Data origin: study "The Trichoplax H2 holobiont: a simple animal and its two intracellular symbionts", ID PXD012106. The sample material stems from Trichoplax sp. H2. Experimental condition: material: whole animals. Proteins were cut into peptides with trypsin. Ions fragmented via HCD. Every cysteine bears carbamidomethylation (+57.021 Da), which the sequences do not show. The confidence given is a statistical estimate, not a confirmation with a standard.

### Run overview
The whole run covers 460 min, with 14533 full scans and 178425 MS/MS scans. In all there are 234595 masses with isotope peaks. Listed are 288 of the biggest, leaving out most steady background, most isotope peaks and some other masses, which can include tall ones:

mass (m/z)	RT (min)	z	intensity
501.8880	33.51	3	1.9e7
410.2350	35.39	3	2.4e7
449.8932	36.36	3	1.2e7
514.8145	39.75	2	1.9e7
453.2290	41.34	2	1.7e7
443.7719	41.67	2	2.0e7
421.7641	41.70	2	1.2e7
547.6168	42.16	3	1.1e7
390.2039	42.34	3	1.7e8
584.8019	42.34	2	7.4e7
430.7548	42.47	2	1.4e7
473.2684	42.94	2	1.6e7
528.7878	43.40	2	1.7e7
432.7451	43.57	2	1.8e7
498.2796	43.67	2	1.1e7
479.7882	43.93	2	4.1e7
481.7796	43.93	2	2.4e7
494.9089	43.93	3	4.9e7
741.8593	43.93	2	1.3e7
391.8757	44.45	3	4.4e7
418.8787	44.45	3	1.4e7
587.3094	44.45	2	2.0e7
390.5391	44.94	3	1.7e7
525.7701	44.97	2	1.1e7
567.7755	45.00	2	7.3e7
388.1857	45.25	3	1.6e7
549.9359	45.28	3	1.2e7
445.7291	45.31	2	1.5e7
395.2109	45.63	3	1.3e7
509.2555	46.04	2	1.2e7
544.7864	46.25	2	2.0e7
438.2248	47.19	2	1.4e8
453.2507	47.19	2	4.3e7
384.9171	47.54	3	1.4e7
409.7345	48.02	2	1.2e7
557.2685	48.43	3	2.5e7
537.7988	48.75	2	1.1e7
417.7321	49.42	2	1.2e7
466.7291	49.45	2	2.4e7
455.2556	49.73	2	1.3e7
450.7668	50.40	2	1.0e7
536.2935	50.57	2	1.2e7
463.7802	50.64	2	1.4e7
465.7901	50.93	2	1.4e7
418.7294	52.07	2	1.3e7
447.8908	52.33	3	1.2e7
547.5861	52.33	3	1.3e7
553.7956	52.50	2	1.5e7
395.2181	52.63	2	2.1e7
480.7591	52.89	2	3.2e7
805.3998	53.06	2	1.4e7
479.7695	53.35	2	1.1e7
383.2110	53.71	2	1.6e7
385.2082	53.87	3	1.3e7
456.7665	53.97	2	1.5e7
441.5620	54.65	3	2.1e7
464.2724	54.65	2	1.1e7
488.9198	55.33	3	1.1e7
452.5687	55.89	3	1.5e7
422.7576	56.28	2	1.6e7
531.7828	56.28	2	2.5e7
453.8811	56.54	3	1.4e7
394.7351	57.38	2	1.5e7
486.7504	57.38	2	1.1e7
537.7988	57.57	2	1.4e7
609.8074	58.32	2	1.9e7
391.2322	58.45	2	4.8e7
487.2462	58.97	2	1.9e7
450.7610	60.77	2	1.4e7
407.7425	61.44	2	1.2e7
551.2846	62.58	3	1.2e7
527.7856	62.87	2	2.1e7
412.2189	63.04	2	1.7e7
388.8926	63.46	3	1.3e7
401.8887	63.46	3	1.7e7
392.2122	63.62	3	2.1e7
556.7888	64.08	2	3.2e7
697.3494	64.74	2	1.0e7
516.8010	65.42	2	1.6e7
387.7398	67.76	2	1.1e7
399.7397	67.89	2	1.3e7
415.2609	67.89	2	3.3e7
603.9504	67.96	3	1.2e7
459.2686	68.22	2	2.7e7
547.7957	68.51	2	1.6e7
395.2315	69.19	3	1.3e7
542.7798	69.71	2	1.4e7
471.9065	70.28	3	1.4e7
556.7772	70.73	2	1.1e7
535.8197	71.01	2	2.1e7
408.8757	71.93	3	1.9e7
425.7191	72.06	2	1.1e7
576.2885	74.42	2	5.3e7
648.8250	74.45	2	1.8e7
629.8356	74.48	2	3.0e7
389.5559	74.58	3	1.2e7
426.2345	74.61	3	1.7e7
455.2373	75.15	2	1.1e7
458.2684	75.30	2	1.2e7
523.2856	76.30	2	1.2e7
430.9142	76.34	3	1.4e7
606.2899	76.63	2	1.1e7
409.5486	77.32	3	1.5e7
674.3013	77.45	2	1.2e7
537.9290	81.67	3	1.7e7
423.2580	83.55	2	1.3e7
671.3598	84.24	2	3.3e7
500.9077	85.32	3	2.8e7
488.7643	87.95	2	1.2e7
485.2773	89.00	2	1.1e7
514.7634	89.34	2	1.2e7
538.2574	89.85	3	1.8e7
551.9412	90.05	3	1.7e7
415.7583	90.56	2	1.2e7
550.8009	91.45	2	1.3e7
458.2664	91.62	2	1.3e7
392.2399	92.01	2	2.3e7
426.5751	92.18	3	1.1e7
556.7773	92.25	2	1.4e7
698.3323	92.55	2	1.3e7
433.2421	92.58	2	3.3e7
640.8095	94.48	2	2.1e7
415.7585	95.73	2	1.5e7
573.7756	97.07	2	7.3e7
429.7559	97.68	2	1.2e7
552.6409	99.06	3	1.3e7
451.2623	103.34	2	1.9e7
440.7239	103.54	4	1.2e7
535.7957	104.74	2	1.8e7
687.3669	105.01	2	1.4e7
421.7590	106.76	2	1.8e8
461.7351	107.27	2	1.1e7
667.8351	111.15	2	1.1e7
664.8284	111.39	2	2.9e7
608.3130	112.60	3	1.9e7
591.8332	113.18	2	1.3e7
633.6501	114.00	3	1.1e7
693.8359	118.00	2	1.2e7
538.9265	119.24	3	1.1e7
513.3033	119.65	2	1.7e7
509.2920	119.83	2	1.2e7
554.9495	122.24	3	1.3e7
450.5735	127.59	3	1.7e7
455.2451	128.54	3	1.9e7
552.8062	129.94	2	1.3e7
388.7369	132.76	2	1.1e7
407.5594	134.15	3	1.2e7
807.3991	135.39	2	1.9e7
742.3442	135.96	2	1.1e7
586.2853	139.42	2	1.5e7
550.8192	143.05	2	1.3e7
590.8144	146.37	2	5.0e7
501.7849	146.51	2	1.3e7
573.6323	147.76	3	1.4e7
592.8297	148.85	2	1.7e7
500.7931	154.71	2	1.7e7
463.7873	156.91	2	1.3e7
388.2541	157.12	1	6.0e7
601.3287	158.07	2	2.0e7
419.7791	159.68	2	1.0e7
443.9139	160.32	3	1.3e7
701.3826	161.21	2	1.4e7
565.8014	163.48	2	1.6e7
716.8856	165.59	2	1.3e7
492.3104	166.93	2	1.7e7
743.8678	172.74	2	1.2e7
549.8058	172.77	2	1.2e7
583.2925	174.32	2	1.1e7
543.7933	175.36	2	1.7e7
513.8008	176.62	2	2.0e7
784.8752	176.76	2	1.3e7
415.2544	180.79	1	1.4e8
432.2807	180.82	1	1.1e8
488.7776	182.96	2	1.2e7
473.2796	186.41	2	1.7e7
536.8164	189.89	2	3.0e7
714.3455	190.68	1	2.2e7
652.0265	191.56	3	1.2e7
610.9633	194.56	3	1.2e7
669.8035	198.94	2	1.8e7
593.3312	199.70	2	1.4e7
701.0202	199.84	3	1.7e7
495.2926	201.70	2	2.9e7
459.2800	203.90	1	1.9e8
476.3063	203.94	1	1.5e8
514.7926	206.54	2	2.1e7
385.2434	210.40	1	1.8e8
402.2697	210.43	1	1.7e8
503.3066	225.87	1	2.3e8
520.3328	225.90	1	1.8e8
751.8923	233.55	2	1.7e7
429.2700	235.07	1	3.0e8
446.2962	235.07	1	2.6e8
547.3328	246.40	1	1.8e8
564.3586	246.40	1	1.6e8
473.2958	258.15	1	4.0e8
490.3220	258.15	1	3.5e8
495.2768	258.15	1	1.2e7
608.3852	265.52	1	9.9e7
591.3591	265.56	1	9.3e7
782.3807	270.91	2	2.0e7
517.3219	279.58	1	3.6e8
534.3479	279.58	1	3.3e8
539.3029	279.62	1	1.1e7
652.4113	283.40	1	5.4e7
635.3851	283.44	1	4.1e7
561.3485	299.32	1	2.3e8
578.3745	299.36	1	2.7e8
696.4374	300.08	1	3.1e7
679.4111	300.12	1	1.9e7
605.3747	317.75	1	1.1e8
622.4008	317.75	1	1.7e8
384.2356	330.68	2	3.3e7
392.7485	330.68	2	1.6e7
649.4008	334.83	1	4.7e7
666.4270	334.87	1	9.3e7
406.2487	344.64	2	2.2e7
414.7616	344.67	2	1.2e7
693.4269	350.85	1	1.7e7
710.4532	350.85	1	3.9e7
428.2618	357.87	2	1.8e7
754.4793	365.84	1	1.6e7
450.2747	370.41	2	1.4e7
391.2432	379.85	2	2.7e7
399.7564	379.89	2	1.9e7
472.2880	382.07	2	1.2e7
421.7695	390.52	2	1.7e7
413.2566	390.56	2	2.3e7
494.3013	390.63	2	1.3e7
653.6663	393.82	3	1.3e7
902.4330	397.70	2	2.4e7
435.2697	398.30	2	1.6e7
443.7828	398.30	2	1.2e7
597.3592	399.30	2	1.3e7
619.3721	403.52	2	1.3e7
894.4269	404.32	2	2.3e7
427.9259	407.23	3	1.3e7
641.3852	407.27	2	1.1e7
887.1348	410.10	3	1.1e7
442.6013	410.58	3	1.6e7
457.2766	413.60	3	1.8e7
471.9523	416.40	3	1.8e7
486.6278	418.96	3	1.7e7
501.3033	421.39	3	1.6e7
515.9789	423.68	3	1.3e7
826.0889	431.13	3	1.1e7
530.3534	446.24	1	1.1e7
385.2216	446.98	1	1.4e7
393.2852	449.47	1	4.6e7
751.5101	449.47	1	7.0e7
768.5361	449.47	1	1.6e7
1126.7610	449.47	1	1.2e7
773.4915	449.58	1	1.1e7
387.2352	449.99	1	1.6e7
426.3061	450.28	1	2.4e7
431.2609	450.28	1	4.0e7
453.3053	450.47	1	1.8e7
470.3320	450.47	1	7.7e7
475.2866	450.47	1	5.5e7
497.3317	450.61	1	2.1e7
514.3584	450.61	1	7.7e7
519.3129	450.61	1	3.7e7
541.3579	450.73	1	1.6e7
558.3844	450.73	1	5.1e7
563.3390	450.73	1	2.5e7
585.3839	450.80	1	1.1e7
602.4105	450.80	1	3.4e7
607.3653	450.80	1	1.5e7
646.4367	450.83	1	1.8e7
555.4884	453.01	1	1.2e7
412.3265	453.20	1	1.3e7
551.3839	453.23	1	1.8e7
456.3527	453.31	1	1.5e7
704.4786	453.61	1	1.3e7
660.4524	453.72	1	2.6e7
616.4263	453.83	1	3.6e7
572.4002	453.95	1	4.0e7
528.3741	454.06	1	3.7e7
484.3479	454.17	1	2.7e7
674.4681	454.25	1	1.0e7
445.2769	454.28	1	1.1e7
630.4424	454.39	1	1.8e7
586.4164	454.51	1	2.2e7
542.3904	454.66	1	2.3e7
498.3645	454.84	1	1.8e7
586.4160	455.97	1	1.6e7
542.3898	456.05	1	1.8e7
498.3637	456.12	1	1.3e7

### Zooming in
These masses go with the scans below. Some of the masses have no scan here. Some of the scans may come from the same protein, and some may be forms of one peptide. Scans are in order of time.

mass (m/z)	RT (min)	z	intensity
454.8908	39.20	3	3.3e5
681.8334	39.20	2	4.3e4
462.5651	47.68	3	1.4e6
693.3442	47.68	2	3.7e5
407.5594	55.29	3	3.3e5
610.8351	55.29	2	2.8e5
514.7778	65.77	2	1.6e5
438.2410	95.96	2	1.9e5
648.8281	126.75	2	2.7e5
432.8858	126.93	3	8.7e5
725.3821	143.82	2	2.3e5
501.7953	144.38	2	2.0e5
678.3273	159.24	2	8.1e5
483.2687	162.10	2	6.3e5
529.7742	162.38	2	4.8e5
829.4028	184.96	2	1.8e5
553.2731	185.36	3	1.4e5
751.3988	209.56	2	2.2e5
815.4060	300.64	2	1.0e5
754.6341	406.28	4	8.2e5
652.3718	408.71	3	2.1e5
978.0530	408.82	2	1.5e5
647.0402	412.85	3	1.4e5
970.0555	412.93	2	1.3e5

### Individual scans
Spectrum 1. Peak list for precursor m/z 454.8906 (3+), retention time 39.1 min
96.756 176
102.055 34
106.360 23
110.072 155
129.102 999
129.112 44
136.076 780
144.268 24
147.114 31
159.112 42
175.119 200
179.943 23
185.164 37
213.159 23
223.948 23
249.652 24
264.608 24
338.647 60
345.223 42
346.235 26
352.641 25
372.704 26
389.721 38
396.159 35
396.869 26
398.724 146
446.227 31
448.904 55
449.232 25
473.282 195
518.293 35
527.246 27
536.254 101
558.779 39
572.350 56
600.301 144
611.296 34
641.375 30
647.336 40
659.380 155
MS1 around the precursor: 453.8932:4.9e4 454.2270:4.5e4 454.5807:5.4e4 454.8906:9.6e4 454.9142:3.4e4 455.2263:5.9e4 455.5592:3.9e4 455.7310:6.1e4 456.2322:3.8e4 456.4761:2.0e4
Fragment annotation: y1 +R 175.119; y3 +VA 345.223; y4 +Q 473.282; y5 +V 572.350; y6 +S 659.380; y7 2+ +H 398.724; y9 2+ +DC 536.254; y10 2+ +K 600.301; b5 2+ 352.641; b6 2+ +S 396.159; y6-H2O 641.375; y7-H2O 2+ 389.721; y9-H2O 2+ 527.246; Imm-H 110.072; Imm-R 129.112; Imm-Y 136.076
Rank 1: YKDCHSVQVAR
Estimated probability: 99%
Runners-up: none
Protein: RRM domain-containing protein (TRIADDRAFT_17518, B3S3X3, Trichoplax adhaerens)

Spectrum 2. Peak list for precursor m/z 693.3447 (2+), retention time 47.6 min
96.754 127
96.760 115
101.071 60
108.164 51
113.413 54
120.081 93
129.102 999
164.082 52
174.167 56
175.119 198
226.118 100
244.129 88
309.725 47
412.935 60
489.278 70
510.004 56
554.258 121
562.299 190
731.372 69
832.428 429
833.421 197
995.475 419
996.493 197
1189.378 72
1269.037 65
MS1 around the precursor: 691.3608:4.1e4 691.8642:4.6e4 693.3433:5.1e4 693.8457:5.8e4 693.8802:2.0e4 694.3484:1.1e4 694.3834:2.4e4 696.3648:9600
Fragment annotation: y1 +R 175.119; y4 +SQV 489.278; y6 +NQ 731.372; y7 +T 832.428; y8 +Y 995.475; y9 2+ +K 562.299; b4 554.258; Imm-Q 101.071; Imm-F 120.081
Rank 1: FDKYTNQSQVR
Estimated probability: 99%
Runners-up: none
Protein: Nucleolar protein 58 (TRIADDRAFT_30778, B3S885, Trichoplax adhaerens)

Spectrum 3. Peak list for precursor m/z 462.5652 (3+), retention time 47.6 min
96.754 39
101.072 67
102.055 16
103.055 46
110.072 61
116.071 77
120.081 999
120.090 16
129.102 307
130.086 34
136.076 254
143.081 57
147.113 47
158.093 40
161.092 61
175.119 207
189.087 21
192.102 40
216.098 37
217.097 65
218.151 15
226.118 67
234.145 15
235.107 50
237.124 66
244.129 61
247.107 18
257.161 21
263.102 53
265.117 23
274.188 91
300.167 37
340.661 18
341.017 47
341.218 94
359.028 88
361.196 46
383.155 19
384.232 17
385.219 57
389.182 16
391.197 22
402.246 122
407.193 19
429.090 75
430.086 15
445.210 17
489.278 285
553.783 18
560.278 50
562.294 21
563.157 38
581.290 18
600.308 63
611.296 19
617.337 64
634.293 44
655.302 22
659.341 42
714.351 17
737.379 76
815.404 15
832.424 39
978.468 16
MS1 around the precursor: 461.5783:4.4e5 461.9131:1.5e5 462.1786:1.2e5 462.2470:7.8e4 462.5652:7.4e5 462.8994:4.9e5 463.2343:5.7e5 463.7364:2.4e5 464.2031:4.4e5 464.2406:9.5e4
The same neutral mass as scan 2, in a different charge state and at about the same time. Recurring here: that scan's y1, y4, y7 and y9 2+.
Fragment annotation: y1 +R 175.119; y2 +V 274.188; y3 +Q 402.246; y4 +S 489.278; y5 +Q 617.337; y7 +TN 832.424; y9 2+ +KY 562.294; b2 +FD 263.102; b3 +K 391.197; b5 +YT 655.302; y1-NH3 158.093; y2-NH3 257.161; y3-H2O 384.232; y3-NH3 385.219; y5-NH3 600.308; y5-H2O 2+ 300.167; y6-NH3 714.351; y7-NH3 815.404; y8-NH3 978.468; y9-NH3 2+ 553.783; y10-NH3 2+ 611.296; a2 235.107; TN internal 216.098; YT-CO internal 237.124; DK internal 244.129; YT-H2O internal 247.107; YT internal 265.117; DKY internal 407.193; Imm-Q 101.072; Imm-F 120.081; Imm-Y 136.076
Rank 1: FDKYTNQSQVR
Estimated probability: 99%
Runners-up: none
Protein: Nucleolar protein 58 (TRIADDRAFT_30778, B3S885, Trichoplax adhaerens)

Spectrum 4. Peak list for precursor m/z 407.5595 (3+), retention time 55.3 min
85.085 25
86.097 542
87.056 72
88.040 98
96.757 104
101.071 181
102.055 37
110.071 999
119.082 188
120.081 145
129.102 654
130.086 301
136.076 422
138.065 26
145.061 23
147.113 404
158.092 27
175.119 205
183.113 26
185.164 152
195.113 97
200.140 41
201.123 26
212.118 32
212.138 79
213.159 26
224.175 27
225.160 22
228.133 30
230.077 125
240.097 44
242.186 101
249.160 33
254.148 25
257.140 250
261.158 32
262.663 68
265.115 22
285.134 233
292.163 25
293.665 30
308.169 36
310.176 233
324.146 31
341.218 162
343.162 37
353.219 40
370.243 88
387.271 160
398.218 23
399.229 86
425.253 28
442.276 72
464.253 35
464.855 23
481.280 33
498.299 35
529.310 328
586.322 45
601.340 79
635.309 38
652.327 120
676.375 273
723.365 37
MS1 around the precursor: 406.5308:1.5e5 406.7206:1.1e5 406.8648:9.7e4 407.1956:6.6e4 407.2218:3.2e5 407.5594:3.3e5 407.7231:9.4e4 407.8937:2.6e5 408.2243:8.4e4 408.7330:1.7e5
Fragment annotation: y1 +K 147.113; y2 +Y 310.176; y5 +DNL 652.327; y6 +A 723.365; b2 +KL 242.186; b3 +Q 370.243; b4 +Q 498.299; y1-H2O 129.102; y1-NH3 130.086; y2-H2O 292.163; b2-H2O 224.175; b2-NH3 225.160; b3-NH3 353.219; b4-NH3 481.280; DNL internal 343.162; Imm-L/I 86.097; Imm-N 87.056; Imm-D 88.040; Imm-Q 101.071; Imm-Y 136.076
Rank 1: KLQQADNLYK
Estimated probability: 99%
Runners-up: none
Protein: Nucleolar protein 58 (TRIADDRAFT_30778, B3S885, Trichoplax adhaerens)

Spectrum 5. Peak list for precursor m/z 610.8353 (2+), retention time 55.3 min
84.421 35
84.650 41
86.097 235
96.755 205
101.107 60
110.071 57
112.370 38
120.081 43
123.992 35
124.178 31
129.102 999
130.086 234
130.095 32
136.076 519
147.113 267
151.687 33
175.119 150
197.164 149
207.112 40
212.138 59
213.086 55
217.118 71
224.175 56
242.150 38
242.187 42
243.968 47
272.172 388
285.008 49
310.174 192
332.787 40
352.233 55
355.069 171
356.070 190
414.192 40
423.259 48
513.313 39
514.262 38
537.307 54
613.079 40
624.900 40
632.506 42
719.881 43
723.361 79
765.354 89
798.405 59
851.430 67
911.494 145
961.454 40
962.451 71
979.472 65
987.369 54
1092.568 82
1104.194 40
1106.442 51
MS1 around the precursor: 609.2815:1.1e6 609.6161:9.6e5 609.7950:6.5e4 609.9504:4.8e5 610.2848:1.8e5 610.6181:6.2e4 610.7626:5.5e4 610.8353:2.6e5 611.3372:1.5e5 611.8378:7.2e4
Same neutral mass as scan 4, at another charge and at about the same time. Shared peaks include that scan's b2, y1, y2 and y6.
Fragment annotation: y1 +K 147.113; y2 +Y 310.174; y3 +L 423.259; y4 +N 537.307; y6 +AD 723.361; y7 +Q 851.430; y8 +Q 979.472; y9 +L 1092.568; b2 +KL 242.187; b7 798.405; b8 +L 911.494; y1-H2O 129.102; y1-NH3 130.086; y8-NH3 962.451; b2-H2O 224.175; b3-H2O 352.233; a1 101.107; Imm-L/I 86.097; Imm-Y 136.076
Rank 1: KLQQADNLYK
Estimated probability: 99%
Runners-up: none
Protein: Nucleolar protein 58 (TRIADDRAFT_30778, B3S885, Trichoplax adhaerens)

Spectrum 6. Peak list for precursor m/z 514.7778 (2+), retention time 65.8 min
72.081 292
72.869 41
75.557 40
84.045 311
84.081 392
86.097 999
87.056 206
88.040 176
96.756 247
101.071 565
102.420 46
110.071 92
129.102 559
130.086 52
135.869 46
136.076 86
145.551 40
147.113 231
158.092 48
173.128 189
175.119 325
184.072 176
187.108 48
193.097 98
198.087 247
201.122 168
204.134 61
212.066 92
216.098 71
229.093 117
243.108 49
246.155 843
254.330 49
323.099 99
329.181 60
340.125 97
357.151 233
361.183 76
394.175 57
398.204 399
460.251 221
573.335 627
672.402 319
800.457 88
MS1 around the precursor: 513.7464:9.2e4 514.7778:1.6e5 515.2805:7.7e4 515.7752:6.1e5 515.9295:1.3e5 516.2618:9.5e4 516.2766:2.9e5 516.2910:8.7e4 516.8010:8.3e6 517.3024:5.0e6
Fragment annotation: y1 +R 175.119; y2 +A 246.155; y3 +D 361.183; y4 +V 460.251; y5 +I 573.335; y6 +V 672.402; y7 +Q 800.457; b2 +NN 229.093; b3 +Q 357.151; y1-NH3 158.092; b2-NH3 212.066; b3-NH3 340.125; a1 87.056; NQ internal 243.108; Imm-V 72.081; Imm-Q-NH3 84.045; Imm-L/I 86.097; Imm-D 88.040; Imm-Q 101.071
Rank 1: NNQVIVDAR
Estimated probability: 99%
Runners-up: none
Protein: RRM domain-containing protein (TRIADDRAFT_53717, B3RPZ0, Trichoplax adhaerens)

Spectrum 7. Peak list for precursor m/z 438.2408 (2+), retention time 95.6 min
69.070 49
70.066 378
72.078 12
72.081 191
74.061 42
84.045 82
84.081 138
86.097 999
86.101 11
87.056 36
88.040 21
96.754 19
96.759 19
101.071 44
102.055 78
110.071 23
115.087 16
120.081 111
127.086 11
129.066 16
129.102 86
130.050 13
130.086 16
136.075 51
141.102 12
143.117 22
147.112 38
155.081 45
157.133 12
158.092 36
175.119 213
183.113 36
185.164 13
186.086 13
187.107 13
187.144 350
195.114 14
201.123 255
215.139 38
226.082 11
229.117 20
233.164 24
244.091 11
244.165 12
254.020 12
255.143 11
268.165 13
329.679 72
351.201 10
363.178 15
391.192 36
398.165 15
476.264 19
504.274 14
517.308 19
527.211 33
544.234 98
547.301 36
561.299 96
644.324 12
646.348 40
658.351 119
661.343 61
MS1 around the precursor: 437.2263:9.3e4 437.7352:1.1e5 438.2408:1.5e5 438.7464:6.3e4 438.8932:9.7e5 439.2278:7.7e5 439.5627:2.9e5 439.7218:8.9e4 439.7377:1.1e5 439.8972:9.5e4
Fragment annotation: y1 +R 175.119; y3 +GM 363.178; y4 +I 476.264; y5 +A 547.301; y6 +N 661.343; b2 +TI 215.139; y1-NH3 158.092; y6-NH3 644.324; a1 74.061; a2 187.144; NA internal 186.086; Imm-L/I 86.097; Imm-N 87.056
Rank 1: TINAIGMR
Estimated probability: 65%
Runners-up: none
Protein: Nucleolar protein 58 (TRIADDRAFT_30778, B3S885, Trichoplax adhaerens), if the peptide is right
Apparently also in the isolation window: KGDNEIPGLTDR (3+), giving y3 391.192; y4 504.274; b5 544.234; y5 561.299; y6 658.351

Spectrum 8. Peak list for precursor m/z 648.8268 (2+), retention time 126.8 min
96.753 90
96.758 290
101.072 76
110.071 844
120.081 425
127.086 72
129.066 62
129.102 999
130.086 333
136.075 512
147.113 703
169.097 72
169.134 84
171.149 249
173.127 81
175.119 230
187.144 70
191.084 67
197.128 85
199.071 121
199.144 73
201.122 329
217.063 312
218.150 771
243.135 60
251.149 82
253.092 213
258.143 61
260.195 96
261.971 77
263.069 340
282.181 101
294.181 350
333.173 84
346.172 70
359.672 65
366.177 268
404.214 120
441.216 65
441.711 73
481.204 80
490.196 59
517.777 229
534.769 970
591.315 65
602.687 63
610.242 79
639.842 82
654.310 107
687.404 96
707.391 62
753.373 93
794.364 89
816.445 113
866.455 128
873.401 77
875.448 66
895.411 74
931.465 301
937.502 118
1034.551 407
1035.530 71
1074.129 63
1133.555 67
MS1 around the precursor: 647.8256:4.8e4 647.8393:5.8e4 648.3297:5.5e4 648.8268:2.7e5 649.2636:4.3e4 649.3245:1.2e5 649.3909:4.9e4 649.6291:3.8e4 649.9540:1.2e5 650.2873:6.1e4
Fragment annotation: y1 +K 147.113; y2 +A 218.150; y3 +D 333.173; y4 +A 404.214; y7 +LAV 687.404; y8 +E 816.445; y9 +D 931.465; y10 2+ +H 534.769; y11 2+ +I 591.315; b3 +DIH 366.177; b4 +D 481.204; b5 +E 610.242; b7 +LA 794.364; y1-H2O 129.102; y1-NH3 130.086; a2 201.122; EL internal 243.135; IH internal 251.149; HD internal 253.092; Imm-H 110.071
Rank 1: DIHDELAVADAK
Estimated probability: 99%
Runners-up: none
Protein: Nucleolar protein 58 (TRIADDRAFT_30778, B3S885, Trichoplax adhaerens)

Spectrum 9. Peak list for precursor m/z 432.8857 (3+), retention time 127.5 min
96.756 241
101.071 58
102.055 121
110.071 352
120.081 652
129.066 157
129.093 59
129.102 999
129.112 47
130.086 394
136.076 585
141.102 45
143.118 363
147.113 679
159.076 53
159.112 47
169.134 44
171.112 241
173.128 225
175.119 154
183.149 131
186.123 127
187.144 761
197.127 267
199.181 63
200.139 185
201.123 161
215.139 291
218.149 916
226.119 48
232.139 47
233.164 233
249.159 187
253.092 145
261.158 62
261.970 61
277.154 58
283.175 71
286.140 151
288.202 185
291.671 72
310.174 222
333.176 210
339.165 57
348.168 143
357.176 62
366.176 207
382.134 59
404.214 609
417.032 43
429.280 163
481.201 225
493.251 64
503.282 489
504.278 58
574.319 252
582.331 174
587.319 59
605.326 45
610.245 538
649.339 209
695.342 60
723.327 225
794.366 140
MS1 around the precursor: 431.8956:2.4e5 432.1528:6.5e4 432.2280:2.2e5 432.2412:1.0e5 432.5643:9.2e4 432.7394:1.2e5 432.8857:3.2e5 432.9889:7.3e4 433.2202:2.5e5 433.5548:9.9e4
The same neutral mass as scan 8, in a different charge state. Shared peaks include that scan's b3, b4, b5, b7, y1, y2, y3 and y4.
Fragment annotation: y1 +K 147.113; y2 +A 218.149; y3 +D 333.176; y4 +A 404.214; y5 +V 503.282; y6 +A 574.319; b3 +DIH 366.176; b4 +D 481.201; b5 +E 610.245; b6 +L 723.327; b7 +A 794.366; y1-H2O 129.102; y1-NH3 130.086; y2-H2O 200.139; b3-H2O 348.168; a2 201.123; VAD internal 286.140; AVAD internal 357.176; HDE internal 382.134; Imm-E 102.055; Imm-H 110.071
Rank 1: DIHDELAVADAK
Estimated probability: 99%
Runners-up: none
Protein: Nucleolar protein 58 (TRIADDRAFT_30778, B3S885, Trichoplax adhaerens)

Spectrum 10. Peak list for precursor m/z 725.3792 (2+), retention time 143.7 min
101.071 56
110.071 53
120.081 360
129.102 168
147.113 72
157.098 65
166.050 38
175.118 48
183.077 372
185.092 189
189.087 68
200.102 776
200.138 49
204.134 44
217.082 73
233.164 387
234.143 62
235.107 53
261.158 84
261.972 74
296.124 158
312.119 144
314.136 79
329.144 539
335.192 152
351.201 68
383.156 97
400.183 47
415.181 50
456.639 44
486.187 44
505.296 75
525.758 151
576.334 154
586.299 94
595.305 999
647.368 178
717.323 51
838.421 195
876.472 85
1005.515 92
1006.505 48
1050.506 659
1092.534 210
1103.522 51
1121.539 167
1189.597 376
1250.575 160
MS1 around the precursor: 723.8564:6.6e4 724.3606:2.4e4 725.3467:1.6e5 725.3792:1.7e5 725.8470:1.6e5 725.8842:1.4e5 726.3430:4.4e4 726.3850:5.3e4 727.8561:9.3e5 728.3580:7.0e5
Fragment annotation: y1 +K 147.113; y2 +S 234.143; y3 +T 335.192; y5 +AV 505.296; y6 +A 576.334; y7 +A 647.368; y9 +TQ 876.472; y10 +E 1005.515; y11 +S 1092.534; y12 +P 1189.597; y12 2+ 595.305; b2 +LF 261.158; y1-H2O 129.102; y12-H2O 2+ 586.299; a2 233.164; PS-CO internal 157.098; PS internal 185.092; TS internal 189.087; SE internal 217.082; PSET internal 415.181; Imm-Q 101.071; Imm-F 120.081
Rank 1: LFPSETQAAAVTSK
Estimated probability: 90%
Runners-up: none
Protein: RRM domain-containing protein (TRIADDRAFT_17518, B3S3X3, Trichoplax adhaerens)
Apparently also in the isolation window: AQEAPDTGDTIFGK (2+), giving b2 200.102; y2 204.134; b3 329.144; y3 351.201; b4 400.183; y8 838.421; y10 1050.506; y11 1121.539; y12 1250.575

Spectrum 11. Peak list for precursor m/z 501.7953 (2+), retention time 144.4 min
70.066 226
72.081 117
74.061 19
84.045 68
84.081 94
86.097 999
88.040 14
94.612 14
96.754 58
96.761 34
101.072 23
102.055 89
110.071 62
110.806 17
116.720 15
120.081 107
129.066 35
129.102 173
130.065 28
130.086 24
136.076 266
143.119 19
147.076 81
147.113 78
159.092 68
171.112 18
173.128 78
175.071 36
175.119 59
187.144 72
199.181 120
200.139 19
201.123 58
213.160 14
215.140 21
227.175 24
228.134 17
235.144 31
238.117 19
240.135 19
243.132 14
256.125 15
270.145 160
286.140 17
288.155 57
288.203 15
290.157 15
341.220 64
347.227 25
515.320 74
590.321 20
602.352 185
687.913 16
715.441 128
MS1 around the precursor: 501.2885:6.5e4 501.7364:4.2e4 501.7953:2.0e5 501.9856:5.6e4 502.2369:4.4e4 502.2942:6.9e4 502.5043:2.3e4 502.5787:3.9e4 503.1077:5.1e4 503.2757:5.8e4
Fragment annotation: y1 +K 147.113; y3 +SL 347.227; y5 +PA 515.320; y6 +S 602.352; y7 +I 715.441; b2 +SS 175.071; b3 +L 288.155; y1-H2O 129.102; y1-NH3 130.086; b3-H2O 270.145; a2 147.076; SL-CO internal 173.128; LI-CO internal 199.181; SL internal 201.123; LI internal 227.175; Imm-P 70.066; Imm-K-NH3 84.081; Imm-L/I 86.097
Rank 1: SSLISPASLK
Estimated probability: 99%
Runners-up: none
Protein: RRM domain-containing protein (TRIADDRAFT_53717, B3RPZ0, Trichoplax adhaerens)

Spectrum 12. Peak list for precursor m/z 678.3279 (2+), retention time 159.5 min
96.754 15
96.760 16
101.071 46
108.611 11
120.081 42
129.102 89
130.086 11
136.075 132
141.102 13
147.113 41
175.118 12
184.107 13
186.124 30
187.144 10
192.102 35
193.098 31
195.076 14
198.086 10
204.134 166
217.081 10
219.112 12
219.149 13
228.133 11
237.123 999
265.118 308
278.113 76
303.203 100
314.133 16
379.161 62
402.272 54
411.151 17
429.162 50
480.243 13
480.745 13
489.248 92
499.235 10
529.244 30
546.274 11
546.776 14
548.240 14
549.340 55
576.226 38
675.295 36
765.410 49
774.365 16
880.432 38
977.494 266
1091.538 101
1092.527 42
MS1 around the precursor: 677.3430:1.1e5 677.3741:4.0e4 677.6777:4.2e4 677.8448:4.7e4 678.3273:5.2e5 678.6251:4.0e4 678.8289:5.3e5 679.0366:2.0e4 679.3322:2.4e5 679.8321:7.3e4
Fragment annotation: y1 +K 147.113; y2 +G 204.134; y3 +V 303.203; y4 +V 402.272; y5 +F 549.340; y7 +TD 765.410; y8 +D 880.432; y9 +P 977.494; y9 2+ 489.248; y10 +N 1091.538; y10 2+ 546.274; b2 +TY 265.118; b3 +N 379.161; y1-H2O 129.102; y1-NH3 130.086; y2-H2O 186.124; y9-H2O 2+ 480.243; a2 237.123; DT internal 217.081; YN internal 278.113; PDT internal 314.133; PDTD internal 429.162; PDTDF internal 576.226; PDTDFV internal 675.295; Imm-F 120.081; Imm-Y 136.075; y9-H2O 2+ isotope 480.745; y10 2+ isotope 546.776
Rank 1: TYNPDTDFVVGK
Estimated probability: 99%
Runners-up: none
Protein: Nucleolar protein 58 (TRIADDRAFT_30778, B3S885, Trichoplax adhaerens)

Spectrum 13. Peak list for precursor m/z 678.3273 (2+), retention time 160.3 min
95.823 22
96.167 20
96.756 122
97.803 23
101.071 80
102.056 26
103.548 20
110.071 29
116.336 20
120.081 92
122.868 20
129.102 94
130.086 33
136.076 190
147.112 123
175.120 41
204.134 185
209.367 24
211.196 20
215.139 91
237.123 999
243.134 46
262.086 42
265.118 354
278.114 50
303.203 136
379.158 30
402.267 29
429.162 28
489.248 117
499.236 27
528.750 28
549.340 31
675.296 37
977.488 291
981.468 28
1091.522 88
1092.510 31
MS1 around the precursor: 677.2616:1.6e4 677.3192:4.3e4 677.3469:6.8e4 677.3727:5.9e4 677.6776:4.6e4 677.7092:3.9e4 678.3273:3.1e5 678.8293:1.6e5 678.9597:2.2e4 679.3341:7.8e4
The same precursor as scan 12. The peaks in common include that scan's y1, y2, y3, y4, y5, y9, y9 2+ and y10.
Fragment annotation: y1 +K 147.112; y2 +G 204.134; y3 +V 303.203; y4 +V 402.267; y5 +F 549.340; y9 977.488; y9 2+ 489.248; y10 +N 1091.522; b2 +TY 265.118; b3 +N 379.158; y1-H2O 129.102; y1-NH3 130.086; a2 237.123; YN internal 278.114; PDTD internal 429.162; PDTDFV internal 675.296; Imm-F 120.081; Imm-Y 136.076
Rank 1: TYNPDTDFVVGK
Estimated probability: 99%
Runners-up: none
Protein: Nucleolar protein 58 (TRIADDRAFT_30778, B3S885, Trichoplax adhaerens)

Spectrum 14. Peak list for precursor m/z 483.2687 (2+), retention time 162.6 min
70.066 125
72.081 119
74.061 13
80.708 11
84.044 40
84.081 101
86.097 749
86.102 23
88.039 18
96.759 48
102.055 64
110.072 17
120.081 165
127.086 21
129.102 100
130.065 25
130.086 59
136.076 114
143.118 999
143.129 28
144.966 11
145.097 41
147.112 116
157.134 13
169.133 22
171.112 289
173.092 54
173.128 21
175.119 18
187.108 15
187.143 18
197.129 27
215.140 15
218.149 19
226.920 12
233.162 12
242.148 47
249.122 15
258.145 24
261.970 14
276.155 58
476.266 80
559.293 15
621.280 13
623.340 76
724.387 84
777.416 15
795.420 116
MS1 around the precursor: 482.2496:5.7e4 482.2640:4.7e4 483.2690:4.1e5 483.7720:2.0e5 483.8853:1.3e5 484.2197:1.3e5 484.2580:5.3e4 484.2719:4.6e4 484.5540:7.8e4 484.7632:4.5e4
Fragment annotation: y1 +K 147.112; y2 +E 276.155; y4 +SL 476.266; y5 +F 623.340; y6 +T 724.387; y7 +A 795.420; b2 +GL 171.112; b3 +A 242.148; y1-H2O 129.102; y1-NH3 130.086; y2-H2O 258.145; y7-H2O 777.416; b6-H2O 559.293; a2 143.118; AT-CO internal 145.097; AT internal 173.092; TF internal 249.122; Imm-T 74.061; Imm-E-H2O 84.044; Imm-K-NH3 84.081; Imm-L/I 86.097; Imm-E 102.055; Imm-F 120.081
Rank 1: GLATFSLEK
Estimated probability: 99%
Runners-up: none
Protein: Cytochrome b5 heme-binding domain-containing protein (TRIADDRAFT_56832, B3RWP7, Trichoplax adhaerens)

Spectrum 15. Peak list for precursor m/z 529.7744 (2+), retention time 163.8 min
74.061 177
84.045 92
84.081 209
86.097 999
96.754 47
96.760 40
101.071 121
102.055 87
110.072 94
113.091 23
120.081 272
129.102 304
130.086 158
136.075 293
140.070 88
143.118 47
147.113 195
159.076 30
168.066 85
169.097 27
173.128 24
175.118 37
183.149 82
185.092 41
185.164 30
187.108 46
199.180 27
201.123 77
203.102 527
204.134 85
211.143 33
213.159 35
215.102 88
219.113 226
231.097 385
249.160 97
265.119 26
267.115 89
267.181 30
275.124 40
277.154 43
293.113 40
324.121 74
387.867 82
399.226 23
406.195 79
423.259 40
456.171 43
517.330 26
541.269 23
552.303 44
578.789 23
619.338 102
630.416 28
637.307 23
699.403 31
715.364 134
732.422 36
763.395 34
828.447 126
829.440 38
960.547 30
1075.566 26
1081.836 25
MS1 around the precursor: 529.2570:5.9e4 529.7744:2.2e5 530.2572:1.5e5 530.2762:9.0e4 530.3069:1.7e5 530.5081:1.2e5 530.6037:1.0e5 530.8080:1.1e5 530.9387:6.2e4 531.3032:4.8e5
Fragment annotation: y1 +K 147.113; y3 +YI 423.259; y4 +E 552.303; y5 +Y 715.364; y6 +L 828.447; b2 +TE 231.097; y1-H2O 129.102; y1-NH3 130.086; a1 74.061; a2 203.102; LY-CO internal 249.160; YE-CO internal 265.119; LY internal 277.154; YE internal 293.113; ELY internal 406.195; Imm-E-H2O 84.045; Imm-K-NH3 84.081; Imm-L/I 86.097; Imm-E 102.055; Imm-Y 136.075
Rank 1: TELYEYIK
Estimated probability: 99%
Runners-up: none
Protein: Nucleolar protein 58 (TRIADDRAFT_30778, B3S885, Trichoplax adhaerens)

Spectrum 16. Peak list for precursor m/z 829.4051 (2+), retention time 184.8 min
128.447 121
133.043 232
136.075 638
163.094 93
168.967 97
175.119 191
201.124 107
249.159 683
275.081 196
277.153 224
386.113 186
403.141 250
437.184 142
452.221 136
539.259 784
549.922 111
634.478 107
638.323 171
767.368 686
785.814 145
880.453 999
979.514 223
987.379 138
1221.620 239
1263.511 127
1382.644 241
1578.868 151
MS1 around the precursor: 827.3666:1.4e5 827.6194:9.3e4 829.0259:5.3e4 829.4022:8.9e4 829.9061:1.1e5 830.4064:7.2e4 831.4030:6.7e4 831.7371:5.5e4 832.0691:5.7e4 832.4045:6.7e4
Fragment annotation: y1 +R 175.119; y3 +NY 452.221; y4 +S 539.259; y5 +V 638.323; y6 +E 767.368; y7 +I 880.453; y8 +V 979.514; y10 +NQ 1221.620; b2 +YL 277.153; b3 +C 437.184; a2 249.159; CN internal 275.081; CNQ internal 403.141; Imm-C(cam) 133.043; Imm-Y 136.075
Rank 1: YLCNQVIEVSNYR
Estimated probability: 99%
Runners-up: none
Protein: Nucleolar protein 58 (TRIADDRAFT_30778, B3S885, Trichoplax adhaerens)

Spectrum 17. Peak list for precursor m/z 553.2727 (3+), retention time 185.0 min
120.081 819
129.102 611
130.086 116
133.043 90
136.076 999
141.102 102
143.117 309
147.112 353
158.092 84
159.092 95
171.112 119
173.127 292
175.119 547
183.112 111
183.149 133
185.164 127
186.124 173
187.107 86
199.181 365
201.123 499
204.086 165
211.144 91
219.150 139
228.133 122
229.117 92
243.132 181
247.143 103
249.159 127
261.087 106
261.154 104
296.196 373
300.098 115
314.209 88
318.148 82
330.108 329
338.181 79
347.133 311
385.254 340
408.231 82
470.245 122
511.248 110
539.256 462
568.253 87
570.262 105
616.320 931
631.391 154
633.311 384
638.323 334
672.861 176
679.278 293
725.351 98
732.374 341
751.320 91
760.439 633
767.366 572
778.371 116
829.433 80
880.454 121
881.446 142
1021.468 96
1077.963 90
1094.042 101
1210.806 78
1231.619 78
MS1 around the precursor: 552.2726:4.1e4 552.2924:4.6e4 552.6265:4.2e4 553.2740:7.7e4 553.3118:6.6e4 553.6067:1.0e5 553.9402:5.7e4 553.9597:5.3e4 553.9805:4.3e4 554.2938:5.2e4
Same neutral mass as scan 16, at another charge and at about the same time. The peaks in common include scan 16's y1, y4, y5, y6 and y7.
Fragment annotation: y1 +R 175.119; y2 +Y 338.181; y4 +SN 539.256; y5 +V 638.323; y6 +E 767.366; y7 +I 880.454; b5 679.278; y1-NH3 158.092; a2 249.159; Imm-C(cam) 133.043; Imm-Y 136.076
Rank 1: YLCNQVIEVSNYR
Estimated probability: 99%
Runners-up: none
Protein: Nucleolar protein 58 (TRIADDRAFT_30778, B3S885, Trichoplax adhaerens)

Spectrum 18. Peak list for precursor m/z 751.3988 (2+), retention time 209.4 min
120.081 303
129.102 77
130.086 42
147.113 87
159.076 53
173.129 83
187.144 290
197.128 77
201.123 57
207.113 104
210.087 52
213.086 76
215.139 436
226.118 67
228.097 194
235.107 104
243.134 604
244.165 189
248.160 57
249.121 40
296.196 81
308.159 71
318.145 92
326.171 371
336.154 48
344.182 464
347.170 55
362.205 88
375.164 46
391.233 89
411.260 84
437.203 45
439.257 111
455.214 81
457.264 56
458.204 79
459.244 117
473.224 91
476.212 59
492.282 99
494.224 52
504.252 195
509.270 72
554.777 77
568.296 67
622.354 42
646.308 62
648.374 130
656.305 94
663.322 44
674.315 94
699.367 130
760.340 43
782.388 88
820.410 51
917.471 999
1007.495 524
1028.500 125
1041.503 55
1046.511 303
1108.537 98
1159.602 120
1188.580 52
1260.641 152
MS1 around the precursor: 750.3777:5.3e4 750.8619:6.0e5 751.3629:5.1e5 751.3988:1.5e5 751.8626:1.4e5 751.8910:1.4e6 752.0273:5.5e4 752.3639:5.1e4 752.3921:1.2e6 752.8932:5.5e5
Fragment annotation: y1 +K 147.113; y2 +P 244.165; y6 699.367; y10 1188.580; b2 +VT 201.123; y1-H2O 129.102; y1-NH3 130.086; b3-H2O 296.196; a2 173.129; Imm-F 120.081
Rank 1: VTIFNDLPEQTPK
Estimated probability: 90%
Runners-up: none
Protein: RRM domain-containing protein (TRIADDRAFT_53717, B3RPZ0, Trichoplax adhaerens)
Apparently also in the isolation window: IETIEPGDGVTFPK (2+), giving b2 243.134; b3 344.182; y3 391.233; b4 457.264; y4 492.282; y6 648.374; y9 917.471; y10 1046.511; y11 1159.602; y12 1260.641

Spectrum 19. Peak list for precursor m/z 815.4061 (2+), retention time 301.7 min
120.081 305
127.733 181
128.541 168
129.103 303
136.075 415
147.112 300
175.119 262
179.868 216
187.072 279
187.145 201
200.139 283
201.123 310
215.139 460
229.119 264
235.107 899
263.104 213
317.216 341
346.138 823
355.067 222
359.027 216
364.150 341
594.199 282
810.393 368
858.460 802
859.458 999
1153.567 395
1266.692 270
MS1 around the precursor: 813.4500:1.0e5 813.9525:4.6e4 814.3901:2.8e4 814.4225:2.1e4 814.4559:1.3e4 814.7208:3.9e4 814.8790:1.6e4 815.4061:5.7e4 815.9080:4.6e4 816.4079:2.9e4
Fragment annotation: y1 +K 147.112; y3 +GI 317.216; y7 810.393; y10 +TEL 1153.567; b2 +DF 263.104; b3 +T 364.150; y1-H2O 129.103; b3-H2O 346.138; a2 235.107; TL-CO internal 187.145; LS internal 201.123; TL internal 215.139; Imm-F 120.081; Imm-Y 136.075
Rank 1: DFTLTELSQYDGIK
Estimated probability: 90%
Runners-up: none
Protein: Cytochrome b5 heme-binding domain-containing protein (TRIADDRAFT_56832, B3RWP7, Trichoplax adhaerens)

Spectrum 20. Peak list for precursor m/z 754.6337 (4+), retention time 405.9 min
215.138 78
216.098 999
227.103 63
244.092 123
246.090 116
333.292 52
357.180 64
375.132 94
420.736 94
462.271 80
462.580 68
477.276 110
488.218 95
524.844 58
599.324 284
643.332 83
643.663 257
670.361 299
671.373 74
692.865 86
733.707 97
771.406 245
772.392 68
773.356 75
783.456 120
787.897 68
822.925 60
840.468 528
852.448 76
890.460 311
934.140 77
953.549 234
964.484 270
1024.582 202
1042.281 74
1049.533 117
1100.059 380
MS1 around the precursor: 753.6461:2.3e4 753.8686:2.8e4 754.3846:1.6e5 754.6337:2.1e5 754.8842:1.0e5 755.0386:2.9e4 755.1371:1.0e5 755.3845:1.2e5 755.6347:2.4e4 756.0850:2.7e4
Fragment annotation: y4 462.271; y5 +H 599.324; y6 +A 670.361; y7 +L 783.456; y8 +G 840.468; y8 2+ 420.736; y9 +L 953.549; y9 2+ 477.276; y10 +A 1024.582; y18 2+ 964.484; y18 3+ 643.332; y20 2+ +GL 1049.533; y21 2+ +T 1100.059; y21 3+ 733.707; y22 3+ +I 771.406; b2 +SQ 216.098; IT internal 215.138; PE internal 227.103; NE internal 244.092; MN internal 246.090; MNE internal 375.132; MNEL internal 488.218; y18 3+ isotope 643.663
Rank 1: SQMNELITGLPEKEMSAMALGLAHSLSR via the M+1 peak
Estimated probability: 90%
Runners-up: none
Protein: Nucleolar protein 58 (TRIADDRAFT_30778, B3S885, Trichoplax adhaerens)

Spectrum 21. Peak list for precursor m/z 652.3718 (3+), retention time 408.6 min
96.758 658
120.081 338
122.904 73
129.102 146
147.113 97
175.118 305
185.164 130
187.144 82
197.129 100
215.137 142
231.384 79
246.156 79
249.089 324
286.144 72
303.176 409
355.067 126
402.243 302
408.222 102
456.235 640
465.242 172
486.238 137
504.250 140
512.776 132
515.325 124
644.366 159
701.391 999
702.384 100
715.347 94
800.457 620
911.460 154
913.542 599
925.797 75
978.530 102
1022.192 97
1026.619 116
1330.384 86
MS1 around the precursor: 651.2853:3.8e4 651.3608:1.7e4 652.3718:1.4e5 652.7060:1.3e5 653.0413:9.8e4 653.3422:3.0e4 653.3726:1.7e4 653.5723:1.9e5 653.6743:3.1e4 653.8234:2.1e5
Fragment annotation: y1 +R 175.118; y2 +A 246.156; y3 +G 303.176; y4 +V 402.243; y5 +L 515.325; y6 +E 644.366; y7 +G 701.391; y8 +V 800.457; y9 +L 913.542; y10 +L 1026.619; b2 +M(ox)T 249.089; b5 +AIA 504.250; b7 +PN 715.347; b5-H2O 486.238; b9-H2O 911.460; LT-CO internal 187.144; LT-H2O internal 197.129; LT internal 215.137
Rank 1: M(ox)TAIAPNLTLLVGELVGAR
Estimated probability: 99%
Runners-up: none
Protein: Nucleolar protein 58 (TRIADDRAFT_30778, B3S885, Trichoplax adhaerens)

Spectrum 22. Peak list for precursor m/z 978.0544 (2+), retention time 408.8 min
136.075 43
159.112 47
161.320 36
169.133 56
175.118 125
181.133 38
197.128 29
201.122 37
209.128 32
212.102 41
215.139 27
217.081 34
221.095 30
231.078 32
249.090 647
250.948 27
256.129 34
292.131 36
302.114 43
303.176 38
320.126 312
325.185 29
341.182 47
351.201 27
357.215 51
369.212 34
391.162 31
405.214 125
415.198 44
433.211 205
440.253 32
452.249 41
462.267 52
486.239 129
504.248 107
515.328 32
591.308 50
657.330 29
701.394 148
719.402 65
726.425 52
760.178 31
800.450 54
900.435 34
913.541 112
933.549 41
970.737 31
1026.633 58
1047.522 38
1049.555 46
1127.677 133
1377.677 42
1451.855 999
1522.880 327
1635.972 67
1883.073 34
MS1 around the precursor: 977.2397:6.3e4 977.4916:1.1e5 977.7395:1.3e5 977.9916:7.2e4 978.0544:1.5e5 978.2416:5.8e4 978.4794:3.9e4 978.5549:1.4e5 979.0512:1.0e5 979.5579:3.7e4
Same neutral mass as scan 21, in a different charge state and at about the same time. The peaks in common include scan 21's b5, y1, y3, y5, y7, y8, y9 and y10.
Fragment annotation: y1 +R 175.118; y3 +GA 303.176; y5 +LV 515.328; y7 +GE 701.394; y8 +V 800.450; y9 +L 913.541; y10 +L 1026.633; y11 +T 1127.677; y14 +PNL 1451.855; y14 2+ 726.425; y15 +A 1522.880; y16 +I 1635.972; b2 +M(ox)T 249.090; b3 +A 320.126; b4 +I 433.211; b5 +A 504.248; b2-H2O 231.078; b3-CH4SO 256.129; b3-H2O 302.114; b4-CH4SO 369.212; b4-H2O 415.198; b5-H2O 486.239; a2 221.095; a3 292.131; a4 405.214; LT-H2O internal 197.128; PN internal 212.102; LT internal 215.139; PNL internal 325.185; TAIA internal 357.215
Rank 1: M(ox)TAIAPNLTLLVGELVGAR
Estimated probability: 99%
Runners-up: none
Protein: Nucleolar protein 58 (TRIADDRAFT_30778, B3S885, Trichoplax adhaerens)

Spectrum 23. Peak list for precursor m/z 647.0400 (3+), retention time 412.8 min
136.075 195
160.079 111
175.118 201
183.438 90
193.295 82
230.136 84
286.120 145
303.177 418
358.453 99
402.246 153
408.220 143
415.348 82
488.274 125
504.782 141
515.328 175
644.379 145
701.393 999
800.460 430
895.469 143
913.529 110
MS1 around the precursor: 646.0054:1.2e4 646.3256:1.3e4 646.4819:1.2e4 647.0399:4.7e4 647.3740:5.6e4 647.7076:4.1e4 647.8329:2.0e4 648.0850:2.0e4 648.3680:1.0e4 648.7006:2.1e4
Relative to scan 21, this peptide measures about 16.00 Da lighter. Recurring here: scan 21's y1, y3, y4, y5, y6, y7 and y8.
Fragment annotation: y1 +R 175.118; y3 +GA 303.177; y4 +V 402.246; y5 +L 515.328; y6 +E 644.379; y7 +G 701.393; y8 +V 800.460; b3-H2O 286.120; b9-H2O 895.469
Rank 1: MTAIAPNLTLLVGELVGAR
Estimated probability: 90%
Runners-up: none
Protein: Nucleolar protein 58 (TRIADDRAFT_30778, B3S885, Trichoplax adhaerens)

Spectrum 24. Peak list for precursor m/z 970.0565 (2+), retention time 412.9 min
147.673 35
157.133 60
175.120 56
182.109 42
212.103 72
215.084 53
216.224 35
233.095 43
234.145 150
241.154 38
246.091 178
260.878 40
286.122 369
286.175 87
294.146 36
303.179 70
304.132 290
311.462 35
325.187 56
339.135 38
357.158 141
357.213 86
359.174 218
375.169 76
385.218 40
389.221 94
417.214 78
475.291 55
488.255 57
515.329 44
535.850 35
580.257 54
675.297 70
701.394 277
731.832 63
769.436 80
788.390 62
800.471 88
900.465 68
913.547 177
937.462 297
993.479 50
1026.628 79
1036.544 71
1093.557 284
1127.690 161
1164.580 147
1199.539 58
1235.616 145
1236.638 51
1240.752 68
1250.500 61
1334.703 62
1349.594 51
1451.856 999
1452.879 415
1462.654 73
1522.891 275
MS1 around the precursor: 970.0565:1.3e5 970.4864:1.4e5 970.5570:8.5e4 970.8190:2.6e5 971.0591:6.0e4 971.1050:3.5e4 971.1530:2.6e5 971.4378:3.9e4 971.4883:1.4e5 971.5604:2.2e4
The same neutral mass as scan 23, in a different charge state and at about the same time. Shared peaks include scan 23's y1, y3, y5, y7 and y8.
Fragment annotation: y1 +R 175.120; y3 +GA 303.179; y5 +LV 515.329; y7 +GE 701.394; y8 +V 800.471; y9 +L 913.547; y10 +L 1026.628; y11 +T 1127.690; y12 +L 1240.752; y14 +PN 1451.856; y15 +A 1522.891; b2 +MT 233.095; b3 +A 304.132; b4 +I 417.214; b5 +A 488.255; y4-NH3 385.218; b2-H2O 215.084; b3-H2O 286.122; a4 389.221; PN internal 212.103; TAI internal 286.175; PNL internal 325.187; TAIA internal 357.213
Rank 1: MTAIAPNLTLLVGELVGAR
Estimated probability: 99%
Runners-up: none
Protein: Nucleolar protein 58 (TRIADDRAFT_30778, B3S885, Trichoplax adhaerens)

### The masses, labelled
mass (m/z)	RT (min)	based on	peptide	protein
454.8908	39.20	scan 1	YKDCHSVQVAR	RRM domain-containing protein (B3S3X3)
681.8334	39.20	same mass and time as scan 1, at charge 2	YKDCHSVQVAR	RRM domain-containing protein (B3S3X3)
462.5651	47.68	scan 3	FDKYTNQSQVR	Nucleolar protein 58 (B3S885)
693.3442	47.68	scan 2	FDKYTNQSQVR	Nucleolar protein 58 (B3S885)
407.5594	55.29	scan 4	KLQQADNLYK	Nucleolar protein 58 (B3S885)
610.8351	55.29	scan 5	KLQQADNLYK	Nucleolar protein 58 (B3S885)
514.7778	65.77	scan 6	NNQVIVDAR	RRM domain-containing protein (B3RPZ0)
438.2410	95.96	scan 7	TINAIGMR (uncertain)	Nucleolar protein 58 (B3S885), if the peptide is right
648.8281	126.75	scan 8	DIHDELAVADAK	Nucleolar protein 58 (B3S885)
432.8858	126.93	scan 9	DIHDELAVADAK	Nucleolar protein 58 (B3S885)
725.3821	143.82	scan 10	LFPSETQAAAVTSK	RRM domain-containing protein (B3S3X3)
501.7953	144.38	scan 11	SSLISPASLK	RRM domain-containing protein (B3RPZ0)
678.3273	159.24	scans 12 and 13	TYNPDTDFVVGK	Nucleolar protein 58 (B3S885)
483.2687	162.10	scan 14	GLATFSLEK	Cytochrome b5 heme-binding domain-containing protein (B3RWP7)
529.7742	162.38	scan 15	TELYEYIK	Nucleolar protein 58 (B3S885)
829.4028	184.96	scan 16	YLCNQVIEVSNYR	Nucleolar protein 58 (B3S885)
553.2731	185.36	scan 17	YLCNQVIEVSNYR	Nucleolar protein 58 (B3S885)
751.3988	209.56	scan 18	VTIFNDLPEQTPK	RRM domain-containing protein (B3RPZ0)
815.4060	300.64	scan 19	DFTLTELSQYDGIK	Cytochrome b5 heme-binding domain-containing protein (B3RWP7)
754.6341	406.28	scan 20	SQMNELITGLPEKEMSAMALGLAHSLSR via the M+1 peak	Nucleolar protein 58 (B3S885)
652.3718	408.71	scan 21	M(ox)TAIAPNLTLLVGELVGAR	Nucleolar protein 58 (B3S885)
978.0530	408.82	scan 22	M(ox)TAIAPNLTLLVGELVGAR	Nucleolar protein 58 (B3S885)
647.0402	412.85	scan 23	MTAIAPNLTLLVGELVGAR	Nucleolar protein 58 (B3S885)
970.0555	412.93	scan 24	MTAIAPNLTLLVGELVGAR	Nucleolar protein 58 (B3S885)

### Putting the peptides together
- Scans 1 and 10: 2 peptides of RRM domain-containing protein (TRIADDRAFT_17518, B3S3X3, Trichoplax adhaerens). These scans cover residues 33-46 and 52-62 of its 82 residues.
- Scans 2, 3, 4, 5, 8, 9, 12, 13, 15, 16, 17, 20, 21, 22, 23 and 24: 8 peptides of Nucleolar protein 58 (TRIADDRAFT_30778, B3S885, Trichoplax adhaerens). These scans cover residues 21-30, 83-94, 122-149, 257-277, 280-298 and 417-439 of its 464 residues. Scan 7 may belong here too.
- Scans 6, 11 and 18: 3 peptides of RRM domain-containing protein (TRIADDRAFT_53717, B3RPZ0, Trichoplax adhaerens). These scans cover residues 47-55 and 212-234 of its 318 residues.
- Scans 14 and 19: 2 peptides of Cytochrome b5 heme-binding domain-containing protein (TRIADDRAFT_56832, B3RWP7, Trichoplax adhaerens). These scans cover residues 54-67 and 106-114 of its 183 residues.